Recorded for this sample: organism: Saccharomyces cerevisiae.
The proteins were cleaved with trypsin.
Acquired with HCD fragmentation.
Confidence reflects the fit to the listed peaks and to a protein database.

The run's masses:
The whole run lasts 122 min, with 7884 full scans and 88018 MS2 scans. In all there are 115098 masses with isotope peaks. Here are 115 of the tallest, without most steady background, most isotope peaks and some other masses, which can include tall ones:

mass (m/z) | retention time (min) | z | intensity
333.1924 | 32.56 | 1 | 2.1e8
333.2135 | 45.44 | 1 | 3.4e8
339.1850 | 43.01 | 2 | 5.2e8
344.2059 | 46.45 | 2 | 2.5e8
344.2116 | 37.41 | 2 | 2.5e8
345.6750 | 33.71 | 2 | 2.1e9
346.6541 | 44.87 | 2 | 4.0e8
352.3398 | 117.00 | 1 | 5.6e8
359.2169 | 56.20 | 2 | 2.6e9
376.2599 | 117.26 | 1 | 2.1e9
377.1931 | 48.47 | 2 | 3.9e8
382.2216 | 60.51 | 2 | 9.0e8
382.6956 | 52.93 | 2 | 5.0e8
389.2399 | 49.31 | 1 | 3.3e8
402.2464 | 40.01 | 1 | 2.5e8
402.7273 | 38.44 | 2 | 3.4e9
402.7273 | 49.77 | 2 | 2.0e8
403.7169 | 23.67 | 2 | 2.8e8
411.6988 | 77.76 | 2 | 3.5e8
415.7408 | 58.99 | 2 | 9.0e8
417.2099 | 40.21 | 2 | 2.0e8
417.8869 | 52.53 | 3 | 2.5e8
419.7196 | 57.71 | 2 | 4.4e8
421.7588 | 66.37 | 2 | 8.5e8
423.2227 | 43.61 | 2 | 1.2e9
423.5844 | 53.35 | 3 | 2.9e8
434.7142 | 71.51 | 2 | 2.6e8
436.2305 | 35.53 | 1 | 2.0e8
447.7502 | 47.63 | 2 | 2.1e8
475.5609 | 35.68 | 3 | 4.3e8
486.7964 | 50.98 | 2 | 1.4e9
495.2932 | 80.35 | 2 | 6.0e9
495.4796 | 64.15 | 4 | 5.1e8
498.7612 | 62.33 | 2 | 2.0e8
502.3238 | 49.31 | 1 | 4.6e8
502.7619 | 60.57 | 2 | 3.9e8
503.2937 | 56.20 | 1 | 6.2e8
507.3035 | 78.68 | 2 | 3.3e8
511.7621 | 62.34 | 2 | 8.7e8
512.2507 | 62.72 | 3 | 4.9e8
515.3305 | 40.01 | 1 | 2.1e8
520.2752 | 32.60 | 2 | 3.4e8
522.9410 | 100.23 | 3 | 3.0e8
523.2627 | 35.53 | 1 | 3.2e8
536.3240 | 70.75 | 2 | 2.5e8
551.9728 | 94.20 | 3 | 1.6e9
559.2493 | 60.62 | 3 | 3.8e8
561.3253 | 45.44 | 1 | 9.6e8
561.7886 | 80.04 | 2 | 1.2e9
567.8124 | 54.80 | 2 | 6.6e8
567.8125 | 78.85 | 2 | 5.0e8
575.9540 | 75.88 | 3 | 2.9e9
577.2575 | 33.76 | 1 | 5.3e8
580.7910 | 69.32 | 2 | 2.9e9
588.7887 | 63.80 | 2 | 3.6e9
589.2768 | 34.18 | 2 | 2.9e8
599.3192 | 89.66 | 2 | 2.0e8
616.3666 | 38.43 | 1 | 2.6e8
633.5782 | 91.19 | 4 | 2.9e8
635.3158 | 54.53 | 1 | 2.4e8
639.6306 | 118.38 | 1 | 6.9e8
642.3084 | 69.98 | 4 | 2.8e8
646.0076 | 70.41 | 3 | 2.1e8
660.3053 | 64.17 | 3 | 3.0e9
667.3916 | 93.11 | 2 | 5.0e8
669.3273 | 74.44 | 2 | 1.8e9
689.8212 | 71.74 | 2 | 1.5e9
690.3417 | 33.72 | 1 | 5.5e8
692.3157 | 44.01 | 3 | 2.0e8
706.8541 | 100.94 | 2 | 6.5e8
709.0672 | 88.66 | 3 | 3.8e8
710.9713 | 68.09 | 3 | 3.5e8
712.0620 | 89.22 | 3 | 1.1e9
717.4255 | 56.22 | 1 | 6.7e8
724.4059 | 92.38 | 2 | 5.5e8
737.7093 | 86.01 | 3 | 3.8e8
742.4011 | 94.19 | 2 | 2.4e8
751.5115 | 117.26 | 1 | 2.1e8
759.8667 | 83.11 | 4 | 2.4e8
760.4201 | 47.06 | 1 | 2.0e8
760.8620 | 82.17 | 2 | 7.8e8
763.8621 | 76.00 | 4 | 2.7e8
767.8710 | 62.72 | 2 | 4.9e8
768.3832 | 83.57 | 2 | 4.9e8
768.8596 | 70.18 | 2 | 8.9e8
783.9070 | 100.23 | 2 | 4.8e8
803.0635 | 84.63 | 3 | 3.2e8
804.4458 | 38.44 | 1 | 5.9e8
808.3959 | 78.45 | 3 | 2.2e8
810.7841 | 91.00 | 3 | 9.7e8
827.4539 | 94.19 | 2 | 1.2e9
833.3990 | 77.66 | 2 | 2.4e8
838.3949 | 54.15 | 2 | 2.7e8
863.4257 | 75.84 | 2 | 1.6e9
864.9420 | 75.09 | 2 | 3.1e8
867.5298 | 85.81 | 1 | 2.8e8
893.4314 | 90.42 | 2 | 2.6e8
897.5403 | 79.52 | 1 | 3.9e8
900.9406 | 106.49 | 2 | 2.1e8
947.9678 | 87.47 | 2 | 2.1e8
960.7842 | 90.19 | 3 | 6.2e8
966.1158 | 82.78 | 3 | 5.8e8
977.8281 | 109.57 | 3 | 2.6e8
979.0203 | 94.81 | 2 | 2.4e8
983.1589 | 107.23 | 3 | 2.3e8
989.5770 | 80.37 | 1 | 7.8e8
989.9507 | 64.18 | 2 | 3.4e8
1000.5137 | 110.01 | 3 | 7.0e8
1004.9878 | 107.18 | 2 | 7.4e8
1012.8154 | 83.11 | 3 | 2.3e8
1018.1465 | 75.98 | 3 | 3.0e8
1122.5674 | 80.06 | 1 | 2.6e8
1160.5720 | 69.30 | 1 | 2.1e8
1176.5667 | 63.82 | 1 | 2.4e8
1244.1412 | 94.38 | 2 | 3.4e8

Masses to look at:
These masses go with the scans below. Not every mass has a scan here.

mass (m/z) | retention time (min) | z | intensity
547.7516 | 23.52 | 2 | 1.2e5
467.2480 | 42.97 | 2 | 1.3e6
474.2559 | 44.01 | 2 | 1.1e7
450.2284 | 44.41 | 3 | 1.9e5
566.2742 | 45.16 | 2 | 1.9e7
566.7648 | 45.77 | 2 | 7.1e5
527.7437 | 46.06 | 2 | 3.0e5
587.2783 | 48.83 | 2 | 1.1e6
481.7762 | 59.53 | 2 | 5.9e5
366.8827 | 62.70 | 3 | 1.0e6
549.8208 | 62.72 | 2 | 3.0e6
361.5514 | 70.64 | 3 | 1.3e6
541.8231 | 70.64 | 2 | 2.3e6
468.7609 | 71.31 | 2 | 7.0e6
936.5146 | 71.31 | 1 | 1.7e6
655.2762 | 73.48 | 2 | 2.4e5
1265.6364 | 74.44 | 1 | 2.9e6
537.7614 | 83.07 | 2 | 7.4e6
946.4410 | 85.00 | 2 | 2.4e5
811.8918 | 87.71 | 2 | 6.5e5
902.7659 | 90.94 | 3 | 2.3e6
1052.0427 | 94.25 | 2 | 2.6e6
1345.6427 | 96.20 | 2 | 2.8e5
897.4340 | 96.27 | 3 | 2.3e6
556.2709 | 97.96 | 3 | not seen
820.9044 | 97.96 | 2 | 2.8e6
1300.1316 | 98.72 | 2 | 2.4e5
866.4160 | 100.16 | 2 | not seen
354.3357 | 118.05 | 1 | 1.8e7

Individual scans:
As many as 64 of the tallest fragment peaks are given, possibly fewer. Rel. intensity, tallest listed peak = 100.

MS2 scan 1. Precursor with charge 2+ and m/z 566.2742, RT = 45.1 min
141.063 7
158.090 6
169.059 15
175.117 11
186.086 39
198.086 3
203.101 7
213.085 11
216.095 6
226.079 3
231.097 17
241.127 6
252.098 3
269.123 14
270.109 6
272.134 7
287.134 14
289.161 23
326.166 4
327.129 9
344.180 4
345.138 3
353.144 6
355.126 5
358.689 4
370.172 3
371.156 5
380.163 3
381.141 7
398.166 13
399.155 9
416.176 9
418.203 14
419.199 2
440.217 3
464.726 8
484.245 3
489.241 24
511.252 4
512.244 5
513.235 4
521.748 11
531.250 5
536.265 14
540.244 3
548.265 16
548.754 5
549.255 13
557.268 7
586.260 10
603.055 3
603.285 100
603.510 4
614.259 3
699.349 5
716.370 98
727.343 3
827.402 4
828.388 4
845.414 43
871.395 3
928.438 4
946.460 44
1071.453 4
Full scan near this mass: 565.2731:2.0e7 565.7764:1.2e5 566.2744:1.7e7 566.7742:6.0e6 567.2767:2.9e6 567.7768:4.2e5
ID: ANTEINAENR, secure, 99%
Matched peaks:
ion	m/z
y5	603.285
y6	716.370
y8	946.460
y7	845.414
b2	186.086
y4	489.241
y2	289.161
internal-TE	231.097
b2-17	169.059
b3	287.134
b3-18	269.123
y3	418.203
b4-18	398.166
y9-18^2	521.748
y1	175.117
internal-TE-18	213.085
y5-17	586.260
b4-17	399.155
internal-NTE-18	327.129
b4	416.176
y8-18^2	464.726
y2-17	272.134
parent-18^2	557.268
internal-TE-28	203.101
b3-17	270.109
a2	158.090
internal-NT	216.095
y6-17	699.349
b5-17	512.244
b5-18	511.252
y8-18	928.438
internal-TEI	344.180
y7-18	827.402
y7-17	828.388
y6^2	358.689
internal-NT-18	198.086
internal-NTE	345.138

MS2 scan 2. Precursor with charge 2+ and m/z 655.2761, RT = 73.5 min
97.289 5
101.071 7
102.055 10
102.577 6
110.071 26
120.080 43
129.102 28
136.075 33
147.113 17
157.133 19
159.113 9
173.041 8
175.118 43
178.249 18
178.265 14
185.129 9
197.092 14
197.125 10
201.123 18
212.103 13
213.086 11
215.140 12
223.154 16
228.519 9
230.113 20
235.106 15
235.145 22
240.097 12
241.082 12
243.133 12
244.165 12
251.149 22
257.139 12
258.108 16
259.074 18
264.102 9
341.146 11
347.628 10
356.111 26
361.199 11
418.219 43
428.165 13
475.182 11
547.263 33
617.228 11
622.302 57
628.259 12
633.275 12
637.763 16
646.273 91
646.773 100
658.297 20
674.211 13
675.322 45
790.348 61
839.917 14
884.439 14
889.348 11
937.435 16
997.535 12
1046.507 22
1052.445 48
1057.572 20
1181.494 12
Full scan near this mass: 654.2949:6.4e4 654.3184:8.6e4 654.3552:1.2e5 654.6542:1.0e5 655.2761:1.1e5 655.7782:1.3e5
ID: QEDFDQEGWR, secure, 99%
Matched peaks:
ion	m/z
parent-18^2+i	646.773
parent-18^2	646.273
y6	790.348
y8	1052.445
y5	675.322
imm. F	120.080
y3	418.219
y1	175.118
y4	547.263
b3-17	356.111
y5-17	658.297
a2	230.113
b2	258.108
y9	1181.494
b2-18	240.097
b2-17	241.082
y2	361.199
imm. E	102.055
a1	101.071

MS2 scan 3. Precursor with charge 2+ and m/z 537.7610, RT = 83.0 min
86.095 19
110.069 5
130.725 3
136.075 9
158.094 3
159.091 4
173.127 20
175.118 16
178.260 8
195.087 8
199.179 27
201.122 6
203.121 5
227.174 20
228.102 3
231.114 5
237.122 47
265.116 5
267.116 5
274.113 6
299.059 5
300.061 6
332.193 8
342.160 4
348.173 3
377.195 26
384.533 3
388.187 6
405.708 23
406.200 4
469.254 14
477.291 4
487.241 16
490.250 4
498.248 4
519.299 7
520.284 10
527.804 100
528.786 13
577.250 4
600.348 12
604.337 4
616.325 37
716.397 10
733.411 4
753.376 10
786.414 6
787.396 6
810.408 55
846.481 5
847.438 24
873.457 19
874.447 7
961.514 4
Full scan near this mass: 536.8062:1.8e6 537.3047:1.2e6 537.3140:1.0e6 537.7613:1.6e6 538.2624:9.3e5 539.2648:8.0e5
ID: TYGHFFFR, secure, 99%
Matched peaks:
ion	m/z
y6	810.408
a2	237.122
y4	616.325
y5^2	377.195
y6^2	405.708
y7^2	487.241
y1	175.118
y3	469.254
y5	753.376
imm. Y	136.075
imm. H	110.069
b2	265.116
y1-17	158.094

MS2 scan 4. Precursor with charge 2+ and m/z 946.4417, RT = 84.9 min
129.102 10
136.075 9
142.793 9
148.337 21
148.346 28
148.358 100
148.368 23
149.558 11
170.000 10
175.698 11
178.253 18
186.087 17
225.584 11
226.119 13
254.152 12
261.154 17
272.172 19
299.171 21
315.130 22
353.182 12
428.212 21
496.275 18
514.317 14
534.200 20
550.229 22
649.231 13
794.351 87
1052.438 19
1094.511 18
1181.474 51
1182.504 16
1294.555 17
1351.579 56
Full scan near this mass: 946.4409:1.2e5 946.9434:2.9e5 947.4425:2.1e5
ID: IGQELGIEEEPFC[+71.0371]DNK, probable, 90%
Matched peaks:
ion	m/z
y6	794.351
y11	1351.579
y9	1181.474
internal-GQE	315.130
y4	550.229
b3	299.171
b4	428.212
internal-PFC[+71.0371]D	534.200
y8	1052.438
internal-GQ	186.087
y2	261.154
y10	1294.555
y1-18	129.102

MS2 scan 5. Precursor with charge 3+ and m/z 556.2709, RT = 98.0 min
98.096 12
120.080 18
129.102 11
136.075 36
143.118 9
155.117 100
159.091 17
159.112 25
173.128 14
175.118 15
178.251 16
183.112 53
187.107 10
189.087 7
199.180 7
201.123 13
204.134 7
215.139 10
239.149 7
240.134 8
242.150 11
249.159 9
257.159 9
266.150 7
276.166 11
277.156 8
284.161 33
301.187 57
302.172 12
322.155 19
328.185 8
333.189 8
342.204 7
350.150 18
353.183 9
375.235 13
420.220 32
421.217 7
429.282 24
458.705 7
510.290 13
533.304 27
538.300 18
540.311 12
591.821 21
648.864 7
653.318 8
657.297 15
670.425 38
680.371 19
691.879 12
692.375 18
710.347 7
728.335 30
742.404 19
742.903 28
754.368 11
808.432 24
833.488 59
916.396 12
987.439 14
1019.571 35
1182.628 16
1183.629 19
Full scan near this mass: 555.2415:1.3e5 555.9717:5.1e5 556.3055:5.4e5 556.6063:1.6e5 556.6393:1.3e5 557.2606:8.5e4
ID: HEGYLGAMGAFLSASR, secure, 99%
Matched peaks:
ion	m/z
imm. Y	136.075
y4	420.220
b7	728.335
y5	533.304
y8	808.432
y6	680.371
imm. F	120.080
y1	175.118
b6	657.297
b10	987.439
b9	916.396
internal-LGA	242.150
y3	333.189
b9^2	458.705

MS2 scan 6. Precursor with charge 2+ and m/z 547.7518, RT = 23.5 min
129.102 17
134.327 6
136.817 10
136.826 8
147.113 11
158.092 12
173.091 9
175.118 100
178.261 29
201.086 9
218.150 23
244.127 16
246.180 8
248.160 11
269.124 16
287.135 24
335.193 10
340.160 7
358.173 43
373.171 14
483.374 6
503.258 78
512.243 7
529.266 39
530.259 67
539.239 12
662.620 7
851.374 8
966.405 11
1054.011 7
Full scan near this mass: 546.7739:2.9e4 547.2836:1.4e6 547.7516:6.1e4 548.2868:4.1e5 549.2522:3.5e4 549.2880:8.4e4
ID: KDSNEADSTK, probable, 90%
Matched peaks:
ion	m/z
y1-18	129.102
b2	244.127
parent-17^2	539.239
y1	147.113
y2	248.160
y9	966.405
y3	335.193
y8	851.374

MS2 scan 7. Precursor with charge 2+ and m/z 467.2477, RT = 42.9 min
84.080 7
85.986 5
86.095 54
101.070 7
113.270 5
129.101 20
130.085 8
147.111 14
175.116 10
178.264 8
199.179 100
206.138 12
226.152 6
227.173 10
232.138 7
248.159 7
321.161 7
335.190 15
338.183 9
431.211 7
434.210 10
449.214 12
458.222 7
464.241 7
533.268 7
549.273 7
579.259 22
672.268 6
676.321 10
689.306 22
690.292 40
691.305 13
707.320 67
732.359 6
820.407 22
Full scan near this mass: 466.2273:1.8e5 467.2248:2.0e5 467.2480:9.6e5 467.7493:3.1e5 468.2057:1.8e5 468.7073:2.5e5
ID: LIQDESTK, secure, 99%
Matched peaks:
ion	m/z
a2	199.179
y6	707.320
imm. L/I	86.095
y6-17	690.292
y5	579.259
y7	820.407
y6-18	689.306
y1-18	129.101
y3	335.190
y1	147.111
b2	227.173
y1-17	130.085
y2	248.159
y4	464.241
imm. K-17	84.080
imm. Q	101.070

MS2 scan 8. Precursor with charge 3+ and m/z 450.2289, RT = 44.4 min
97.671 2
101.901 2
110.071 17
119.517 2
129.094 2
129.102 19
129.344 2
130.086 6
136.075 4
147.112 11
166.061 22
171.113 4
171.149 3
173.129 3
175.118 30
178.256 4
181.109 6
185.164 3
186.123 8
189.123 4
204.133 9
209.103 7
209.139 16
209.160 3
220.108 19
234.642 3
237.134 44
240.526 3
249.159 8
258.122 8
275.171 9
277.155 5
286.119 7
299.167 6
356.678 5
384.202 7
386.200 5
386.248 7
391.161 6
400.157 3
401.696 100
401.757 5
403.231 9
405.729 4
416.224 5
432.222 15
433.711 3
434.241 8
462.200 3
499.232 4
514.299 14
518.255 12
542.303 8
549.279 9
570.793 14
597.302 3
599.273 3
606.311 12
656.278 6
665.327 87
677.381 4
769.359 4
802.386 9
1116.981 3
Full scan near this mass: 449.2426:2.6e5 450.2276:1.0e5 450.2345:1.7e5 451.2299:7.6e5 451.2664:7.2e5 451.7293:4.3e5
ID: HASILDDEHRR, secure, 98%
Matched peaks:
ion	m/z
y1	175.118
imm. H	110.071
y9^2	570.793
y10^2	606.311
b2	209.103
a2	181.109
y4^2	299.167
y5^2	356.678
y10-18^2	597.302
y3^2	234.642

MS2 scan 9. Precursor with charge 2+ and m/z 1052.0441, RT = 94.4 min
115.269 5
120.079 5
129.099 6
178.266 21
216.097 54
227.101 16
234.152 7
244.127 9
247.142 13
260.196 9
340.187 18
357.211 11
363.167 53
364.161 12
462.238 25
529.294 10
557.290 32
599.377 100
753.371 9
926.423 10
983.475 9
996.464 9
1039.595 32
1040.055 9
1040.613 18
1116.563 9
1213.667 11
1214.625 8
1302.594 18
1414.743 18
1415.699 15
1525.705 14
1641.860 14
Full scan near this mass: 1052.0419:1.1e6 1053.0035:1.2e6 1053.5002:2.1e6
ID: SQFVVQSNC[+71.0371]PETIPEILK, probable, 90%
Matched peaks:
ion	m/z
y5	599.377
b2	216.097
b3	363.167
y9	1039.595
b4	462.238
y12	1414.743
internal-IPE	340.187
internal-PE	227.101
y14	1641.860
internal-FV	247.142
y10	1213.667
y2	260.196
imm. F	120.079

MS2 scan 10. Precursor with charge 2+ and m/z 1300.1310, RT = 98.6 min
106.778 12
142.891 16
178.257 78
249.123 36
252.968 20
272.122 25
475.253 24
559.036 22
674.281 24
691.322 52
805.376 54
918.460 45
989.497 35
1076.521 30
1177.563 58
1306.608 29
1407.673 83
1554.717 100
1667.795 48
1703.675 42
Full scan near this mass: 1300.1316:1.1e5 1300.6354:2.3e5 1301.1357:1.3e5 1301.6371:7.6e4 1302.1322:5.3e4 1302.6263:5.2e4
ID: TFAQENQLLFTETSALNSENVDK, secure, 99%
Matched peaks:
ion	m/z
y14	1554.717
y13	1407.673
y11	1177.563
y7	805.376
y6	691.322
y15	1667.795
y8	918.460
b2	249.123
y9	989.497
y10	1076.521
y12	1306.608
b6-17	674.281
y4	475.253

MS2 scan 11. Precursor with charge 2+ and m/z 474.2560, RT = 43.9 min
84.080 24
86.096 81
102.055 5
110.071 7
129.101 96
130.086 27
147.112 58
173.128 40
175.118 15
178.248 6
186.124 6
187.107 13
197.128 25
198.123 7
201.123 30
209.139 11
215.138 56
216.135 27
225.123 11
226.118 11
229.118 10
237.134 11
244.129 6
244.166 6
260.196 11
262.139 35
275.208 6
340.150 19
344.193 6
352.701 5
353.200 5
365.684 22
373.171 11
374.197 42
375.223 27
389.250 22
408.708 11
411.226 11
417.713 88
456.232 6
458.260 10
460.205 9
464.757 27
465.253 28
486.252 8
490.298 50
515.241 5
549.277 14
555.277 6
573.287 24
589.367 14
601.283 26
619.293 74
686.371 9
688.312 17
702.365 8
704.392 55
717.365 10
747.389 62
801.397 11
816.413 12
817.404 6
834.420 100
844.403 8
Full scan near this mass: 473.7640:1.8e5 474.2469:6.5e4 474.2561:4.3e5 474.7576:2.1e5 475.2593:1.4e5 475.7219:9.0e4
ID: LSKEDIDK, secure, 98%
Matched peaks:
ion	m/z
y7	834.420
y1-18	129.101
y7^2	417.713
imm. L/I	86.096
y5	619.293
y6	747.389
y1	147.112
y6^2	374.197
a2	173.128
y2	262.139
b2	201.123
parent-18^2	465.253
y3	375.223
y1-17	130.086
internal-SK	216.135
y5-18	601.283
b5	573.287
imm. K-17	84.080
y6-17^2	365.684
y7-18	816.413
b7	801.397
internal-KED	373.171
y7-18^2	408.708
b4	458.260
internal-DI	229.118
b6	686.371
internal-SKED	460.205
internal-KEDI	486.252
internal-SK-18	198.123
y2-18	244.129
b5-18	555.277
imm. E	102.055

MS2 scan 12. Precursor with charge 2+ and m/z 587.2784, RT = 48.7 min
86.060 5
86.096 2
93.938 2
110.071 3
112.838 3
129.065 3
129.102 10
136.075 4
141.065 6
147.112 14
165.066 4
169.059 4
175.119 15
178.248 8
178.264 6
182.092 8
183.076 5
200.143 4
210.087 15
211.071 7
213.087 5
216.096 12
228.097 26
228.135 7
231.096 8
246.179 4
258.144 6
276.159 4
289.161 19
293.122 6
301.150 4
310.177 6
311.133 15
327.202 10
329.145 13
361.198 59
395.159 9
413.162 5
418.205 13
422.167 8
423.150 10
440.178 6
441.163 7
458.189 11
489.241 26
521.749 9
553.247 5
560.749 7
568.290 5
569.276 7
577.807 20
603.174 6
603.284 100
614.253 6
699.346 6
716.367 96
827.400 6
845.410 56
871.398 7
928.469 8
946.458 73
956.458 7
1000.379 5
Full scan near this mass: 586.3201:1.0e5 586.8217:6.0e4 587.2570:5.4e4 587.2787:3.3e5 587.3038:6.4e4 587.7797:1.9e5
Against scan 1, the neutral mass is about 42.01 Da heavier. Recurring here: that scan's y1, y2, y3, y4, y5, y6, y7 and y8. Shifted by that mass: that scan's b2 to 228.097, b3 to 329.145, b4 to 458.189.
ID: (ac)-ANTEINAENR, favoured, 80%
Matched peaks:
ion	m/z
y5	603.284
y6	716.367
y8	946.458
y7	845.410
b2	228.097
y4	489.241
y2	289.161
b2-18	210.087
b3-18	311.133
y1	175.119
y3	418.205
b3	329.145
internal-NT	216.096
b4	458.189
y9-18^2	521.749
internal-TE	231.096
b4-17	441.163
internal-IN	228.135
b2-17	211.071
y7-18	827.400
b4-18	440.178
y6-17	699.346
internal-TE-18	213.087
a1	86.060
a3	301.150
imm. L/I	86.096

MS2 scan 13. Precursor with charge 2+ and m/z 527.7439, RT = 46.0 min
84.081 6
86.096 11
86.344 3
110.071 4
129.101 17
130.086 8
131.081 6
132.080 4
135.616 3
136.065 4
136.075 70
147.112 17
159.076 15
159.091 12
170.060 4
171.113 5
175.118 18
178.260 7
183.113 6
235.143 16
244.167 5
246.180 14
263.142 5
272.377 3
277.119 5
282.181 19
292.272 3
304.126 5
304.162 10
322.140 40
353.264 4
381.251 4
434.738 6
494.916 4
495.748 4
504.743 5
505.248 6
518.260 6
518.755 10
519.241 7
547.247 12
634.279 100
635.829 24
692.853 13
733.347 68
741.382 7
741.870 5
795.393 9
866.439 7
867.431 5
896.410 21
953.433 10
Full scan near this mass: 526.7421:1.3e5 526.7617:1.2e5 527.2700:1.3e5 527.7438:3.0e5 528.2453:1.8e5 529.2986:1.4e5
ID: TGYVSNEER, secure, 99%
Matched peaks:
ion	m/z
y5	634.279
imm. Y	136.075
y6	733.347
b3	322.140
y7	896.410
y1	175.118
b2	159.076
y4	547.247
y8	953.433
y2	304.162
a2	131.081
b3-18	304.126

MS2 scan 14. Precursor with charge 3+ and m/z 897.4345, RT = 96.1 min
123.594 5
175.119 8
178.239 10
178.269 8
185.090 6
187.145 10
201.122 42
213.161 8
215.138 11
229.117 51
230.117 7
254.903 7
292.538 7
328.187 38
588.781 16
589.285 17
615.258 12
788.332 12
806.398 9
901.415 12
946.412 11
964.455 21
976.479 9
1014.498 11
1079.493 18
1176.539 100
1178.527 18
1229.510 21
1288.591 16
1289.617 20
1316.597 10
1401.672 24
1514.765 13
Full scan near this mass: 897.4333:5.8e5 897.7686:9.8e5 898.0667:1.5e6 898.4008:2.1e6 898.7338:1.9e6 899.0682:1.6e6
ID: ITSQASSAEHEFLIPDSASWQMVR, probable, 90%
Matched peaks:
ion	m/z
y10	1176.539
b13	1401.672
y8	964.455
y11	1289.617
y9	1079.493
y10^2+i	589.285
y10^2	588.781
b12	1288.591
b14	1514.765
b2	215.138
a2	187.145
y6	806.398
y1	175.119

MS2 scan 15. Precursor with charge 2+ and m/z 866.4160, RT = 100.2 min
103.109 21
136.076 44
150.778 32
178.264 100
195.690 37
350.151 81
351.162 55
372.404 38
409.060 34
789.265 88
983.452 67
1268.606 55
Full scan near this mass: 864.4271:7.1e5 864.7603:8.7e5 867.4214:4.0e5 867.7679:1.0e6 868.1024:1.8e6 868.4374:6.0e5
ID: YWLWVSTTETSTEK isolated at M+1, uncertain, 60%
Matched peaks:
ion	m/z
b2	350.151
y9	983.452
y11	1268.606
imm. Y	136.076

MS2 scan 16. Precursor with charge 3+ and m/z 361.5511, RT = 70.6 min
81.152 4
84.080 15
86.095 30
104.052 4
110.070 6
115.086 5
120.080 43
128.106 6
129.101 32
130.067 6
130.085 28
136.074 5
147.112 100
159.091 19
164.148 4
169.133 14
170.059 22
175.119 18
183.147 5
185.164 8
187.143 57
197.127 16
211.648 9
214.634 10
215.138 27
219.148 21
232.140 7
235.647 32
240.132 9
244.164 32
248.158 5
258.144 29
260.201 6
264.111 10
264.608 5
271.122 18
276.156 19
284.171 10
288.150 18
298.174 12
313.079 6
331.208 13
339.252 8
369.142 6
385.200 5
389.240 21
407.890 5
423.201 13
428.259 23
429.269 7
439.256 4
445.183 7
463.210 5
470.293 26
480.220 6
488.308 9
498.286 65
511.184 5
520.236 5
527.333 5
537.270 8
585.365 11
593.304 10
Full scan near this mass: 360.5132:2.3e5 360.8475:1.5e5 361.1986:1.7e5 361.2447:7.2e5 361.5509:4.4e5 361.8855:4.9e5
ID: MRPLPVLEK, secure, 99%
Matched peaks:
ion	m/z
y1	147.112
b4	498.286
y1-18	129.101
imm. L/I	86.095
y2-18	258.144
y1-17	130.085
y4-18	470.293
y3	389.240
y2	276.156
b2-17	271.122
b2	288.150
internal-PV	197.127
imm. K-17	84.080
internal-PV-28	169.133
b5^2	298.174
y5	585.365
y4	488.308
y2-17^2	130.067
b3	385.200
imm. M	104.052
internal-PVLE	439.256

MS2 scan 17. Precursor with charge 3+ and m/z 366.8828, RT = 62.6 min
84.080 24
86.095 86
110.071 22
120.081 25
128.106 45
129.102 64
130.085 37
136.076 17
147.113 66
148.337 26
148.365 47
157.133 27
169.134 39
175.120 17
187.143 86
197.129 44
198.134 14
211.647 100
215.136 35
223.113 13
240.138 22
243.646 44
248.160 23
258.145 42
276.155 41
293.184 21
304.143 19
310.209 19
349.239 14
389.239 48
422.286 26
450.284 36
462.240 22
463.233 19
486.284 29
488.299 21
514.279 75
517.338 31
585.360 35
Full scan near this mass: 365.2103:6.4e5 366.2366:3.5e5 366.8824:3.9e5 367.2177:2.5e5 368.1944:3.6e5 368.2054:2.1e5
Compared with scan 16, this peptide measures about 16.00 Da heavier. Recurring here: that scan's y1, y2, y3 and y5. Shifted by that mass: scan 16's b2 to 304.143, b4 to 514.279.
ID: M(ox)RPLPVLEK, secure, 99%
Matched peaks:
ion	m/z
imm. L/I	86.095
b4	514.279
y1	147.113
y1-18	129.102
y3	389.239
y2-18	258.145
y2	276.155
y1-17	130.085
b4-64	450.284
y5	585.360
a4	486.284
imm. K-17	84.080
y5^2	293.184
internal-LPV	310.209
b2	304.143

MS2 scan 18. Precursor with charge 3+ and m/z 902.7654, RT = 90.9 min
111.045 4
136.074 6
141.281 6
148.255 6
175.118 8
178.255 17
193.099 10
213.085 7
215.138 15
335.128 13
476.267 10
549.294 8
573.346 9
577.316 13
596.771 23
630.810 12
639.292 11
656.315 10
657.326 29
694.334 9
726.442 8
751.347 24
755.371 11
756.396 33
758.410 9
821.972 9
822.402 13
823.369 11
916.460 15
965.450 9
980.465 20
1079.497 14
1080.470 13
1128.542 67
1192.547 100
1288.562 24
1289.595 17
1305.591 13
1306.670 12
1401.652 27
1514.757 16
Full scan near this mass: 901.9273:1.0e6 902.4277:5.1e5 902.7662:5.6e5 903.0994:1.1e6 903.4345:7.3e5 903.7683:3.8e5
Against scan 14, this peptide measures about 15.99 Da heavier. The peaks in common include scan 14's b2, b12, b13, b14 and y1. Moved by the same mass, divided by the ion's charge: that scan's y6 to 822.402, y8 to 980.465, y10 to 1192.547, y10^2 to 596.771.
ID: ITSQASSAEHEFLIPDSASWQM(ox)VR, probable, 90%
Matched peaks:
ion	m/z
y10	1192.547
y10-64	1128.542
b7-18	657.326
b13	1401.652
b12	1288.562
y10^2	596.771
y8	980.465
b14	1514.757
y15^2	916.460
b2	215.138
b20^2	1079.497
y6	822.402
y1	175.118
internal-PD	213.085

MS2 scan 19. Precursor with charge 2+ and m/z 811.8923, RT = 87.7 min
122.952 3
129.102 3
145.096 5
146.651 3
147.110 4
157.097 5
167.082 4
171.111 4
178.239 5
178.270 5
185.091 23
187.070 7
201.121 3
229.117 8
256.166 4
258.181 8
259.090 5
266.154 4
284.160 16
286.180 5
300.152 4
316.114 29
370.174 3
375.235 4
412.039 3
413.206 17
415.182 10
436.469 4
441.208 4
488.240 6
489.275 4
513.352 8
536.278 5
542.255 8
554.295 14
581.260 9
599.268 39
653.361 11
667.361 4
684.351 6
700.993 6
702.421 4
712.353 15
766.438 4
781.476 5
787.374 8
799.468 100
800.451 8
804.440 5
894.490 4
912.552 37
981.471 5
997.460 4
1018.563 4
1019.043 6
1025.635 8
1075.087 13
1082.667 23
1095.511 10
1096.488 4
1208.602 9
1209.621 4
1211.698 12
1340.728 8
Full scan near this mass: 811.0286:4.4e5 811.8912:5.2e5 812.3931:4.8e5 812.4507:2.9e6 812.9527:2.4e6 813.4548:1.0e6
ID: DAEVLNC[+71.0371]MTTVVEK, probable, 90%
Matched peaks:
ion	m/z
b3	316.114
y9	1095.511
b4	415.182
y10	1208.602
b2	187.070
y8	981.471
y1	147.110
y1-18	129.102

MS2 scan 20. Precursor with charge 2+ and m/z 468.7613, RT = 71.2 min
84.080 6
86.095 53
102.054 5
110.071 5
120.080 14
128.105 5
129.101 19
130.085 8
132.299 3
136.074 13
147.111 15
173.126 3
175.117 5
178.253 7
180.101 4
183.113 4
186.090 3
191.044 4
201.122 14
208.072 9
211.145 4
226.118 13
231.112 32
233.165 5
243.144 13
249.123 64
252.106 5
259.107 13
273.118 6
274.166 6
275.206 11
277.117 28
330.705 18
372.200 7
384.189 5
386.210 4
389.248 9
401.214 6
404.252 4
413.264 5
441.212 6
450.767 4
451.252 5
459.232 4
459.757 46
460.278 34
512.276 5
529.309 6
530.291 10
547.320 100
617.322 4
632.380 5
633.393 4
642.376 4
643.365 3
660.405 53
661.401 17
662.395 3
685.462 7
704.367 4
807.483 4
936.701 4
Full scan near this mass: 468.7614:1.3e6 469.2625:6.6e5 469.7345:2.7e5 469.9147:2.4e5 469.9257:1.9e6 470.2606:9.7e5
ID: EFLSANKK, secure, 99%
Matched peaks:
ion	m/z
y5	547.320
a2	249.123
imm. L/I	86.095
y6	660.405
parent-18^2	459.757
b2	277.117
y1-18	129.101
y6^2	330.705
y1	147.111
internal-LS	201.122
imm. F	120.080
internal-NK	243.144
b2-18	259.107
y2	275.206
y5-17	530.291
y3	389.248
y1-17	130.085
y5-18	529.309
internal-SANK	401.214
y5^2	274.166
imm. K-17	84.080
internal-SAN	273.118
a1	102.054
b4-18	459.232
y7	807.483
internal-LS-18	183.113
internal-LS-28	173.126
y6-17	643.365

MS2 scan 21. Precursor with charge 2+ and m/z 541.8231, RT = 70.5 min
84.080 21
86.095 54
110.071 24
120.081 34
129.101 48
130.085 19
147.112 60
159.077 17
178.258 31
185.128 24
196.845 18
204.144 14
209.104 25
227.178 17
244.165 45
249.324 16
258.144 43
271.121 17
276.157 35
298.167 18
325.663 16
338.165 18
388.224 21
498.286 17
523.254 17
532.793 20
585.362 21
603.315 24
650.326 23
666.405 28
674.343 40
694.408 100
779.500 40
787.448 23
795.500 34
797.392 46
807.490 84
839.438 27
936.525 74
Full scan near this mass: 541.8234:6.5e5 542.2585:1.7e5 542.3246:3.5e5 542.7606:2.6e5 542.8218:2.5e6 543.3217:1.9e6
Same neutral mass as scan 16, in a different charge state and at about the same time. Shared peaks include that scan's b4, y1, y2 and y5.
ID: MRPLPVLEK, secure, 99%
Matched peaks:
ion	m/z
b6	694.408
b7	807.490
b8	936.525
y1	147.112
imm. L/I	86.095
y1-18	129.101
y2-18	258.144
a7	779.500
y2	276.157
y7	795.500
imm. K-17	84.080
y5	585.362
y1-17	130.085
b4	498.286
b2-17	271.121

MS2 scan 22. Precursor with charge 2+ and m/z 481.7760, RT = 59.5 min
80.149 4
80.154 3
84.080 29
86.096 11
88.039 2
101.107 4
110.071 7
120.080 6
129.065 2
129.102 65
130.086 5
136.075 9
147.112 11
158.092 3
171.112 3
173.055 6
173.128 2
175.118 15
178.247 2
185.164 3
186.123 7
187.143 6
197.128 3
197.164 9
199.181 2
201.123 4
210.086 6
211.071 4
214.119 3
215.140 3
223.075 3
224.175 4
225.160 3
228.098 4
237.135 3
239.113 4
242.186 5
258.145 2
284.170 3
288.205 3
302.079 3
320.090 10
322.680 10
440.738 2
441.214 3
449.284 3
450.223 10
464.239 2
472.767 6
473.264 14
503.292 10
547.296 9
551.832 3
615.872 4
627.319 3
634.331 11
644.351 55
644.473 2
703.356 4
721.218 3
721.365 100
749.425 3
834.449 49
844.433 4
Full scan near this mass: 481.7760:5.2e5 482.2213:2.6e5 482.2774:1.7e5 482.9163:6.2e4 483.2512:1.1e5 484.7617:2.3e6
ID: KLSMSQLR, secure, 99%
Matched peaks:
ion	m/z
y6	721.365
y7	834.449
imm. K-17	84.080
y1	175.118
parent-17^2	473.264
imm. L/I	86.096
y5	634.331
y4	503.292
parent-18^2	472.767
b2	242.186
b2-18	224.175
internal-LS	201.123
a1	101.107
y6-18	703.356
b2-17	225.160
y1-17	158.092
y2	288.205
internal-LS-28	173.128

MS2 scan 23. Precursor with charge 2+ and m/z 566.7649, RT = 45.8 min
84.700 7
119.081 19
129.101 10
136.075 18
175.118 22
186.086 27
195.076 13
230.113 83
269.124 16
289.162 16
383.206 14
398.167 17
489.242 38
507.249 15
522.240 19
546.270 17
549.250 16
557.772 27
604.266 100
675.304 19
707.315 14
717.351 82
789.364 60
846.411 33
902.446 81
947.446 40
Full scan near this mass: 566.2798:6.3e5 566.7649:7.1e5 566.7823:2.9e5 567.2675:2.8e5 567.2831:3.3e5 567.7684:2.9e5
Compared with scan 1, the neutral mass is about 0.98 Da heavier. Shared peaks include that scan's b2, y1, y2 and y4. Moved by the same mass: that scan's y5 to 604.266, y6 to 717.351, y8 to 947.446.
ID: ANTEIN(deam)AENR, secure, 99%
Matched peaks:
ion	m/z
y5	604.266
y6	717.351
y8	947.446
y4	489.242
b2	186.086
y1	175.118
y9-18^2	522.240
b4-18	398.167
b3-18	269.124
y2	289.162

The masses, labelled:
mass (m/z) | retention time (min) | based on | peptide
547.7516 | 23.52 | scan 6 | KDSNEADSTK
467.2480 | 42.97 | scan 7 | LIQDESTK
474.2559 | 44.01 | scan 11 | LSKEDIDK
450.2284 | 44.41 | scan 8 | HASILDDEHRR
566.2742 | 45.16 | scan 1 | ANTEINAENR
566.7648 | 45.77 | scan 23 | ANTEIN(deam)AENR
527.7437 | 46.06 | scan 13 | TGYVSNEER
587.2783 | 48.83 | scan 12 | (ac)-ANTEINAENR (uncertain)
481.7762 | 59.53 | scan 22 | KLSMSQLR
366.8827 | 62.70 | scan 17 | M(ox)RPLPVLEK
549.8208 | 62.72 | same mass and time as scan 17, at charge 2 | M(ox)RPLPVLEK
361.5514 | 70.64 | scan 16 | MRPLPVLEK
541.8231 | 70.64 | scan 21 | MRPLPVLEK
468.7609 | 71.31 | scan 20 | EFLSANKK
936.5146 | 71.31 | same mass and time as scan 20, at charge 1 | EFLSANKK
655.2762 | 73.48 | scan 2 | QEDFDQEGWR
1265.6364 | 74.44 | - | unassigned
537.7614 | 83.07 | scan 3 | TYGHFFFR
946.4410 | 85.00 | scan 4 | IGQELGIEEEPFC[+71.0371]DNK
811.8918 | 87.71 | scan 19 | DAEVLNC[+71.0371]MTTVVEK
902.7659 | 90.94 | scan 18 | ITSQASSAEHEFLIPDSASWQM(ox)VR
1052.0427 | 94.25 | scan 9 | SQFVVQSNC[+71.0371]PETIPEILK
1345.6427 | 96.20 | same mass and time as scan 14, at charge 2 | ITSQASSAEHEFLIPDSASWQMVR
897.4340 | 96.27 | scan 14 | ITSQASSAEHEFLIPDSASWQMVR
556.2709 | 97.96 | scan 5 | HEGYLGAMGAFLSASR
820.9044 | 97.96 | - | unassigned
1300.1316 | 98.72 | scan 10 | TFAQENQLLFTETSALNSENVDK
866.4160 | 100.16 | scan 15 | YWLWVSTTETSTEK isolated at M+1 (uncertain)
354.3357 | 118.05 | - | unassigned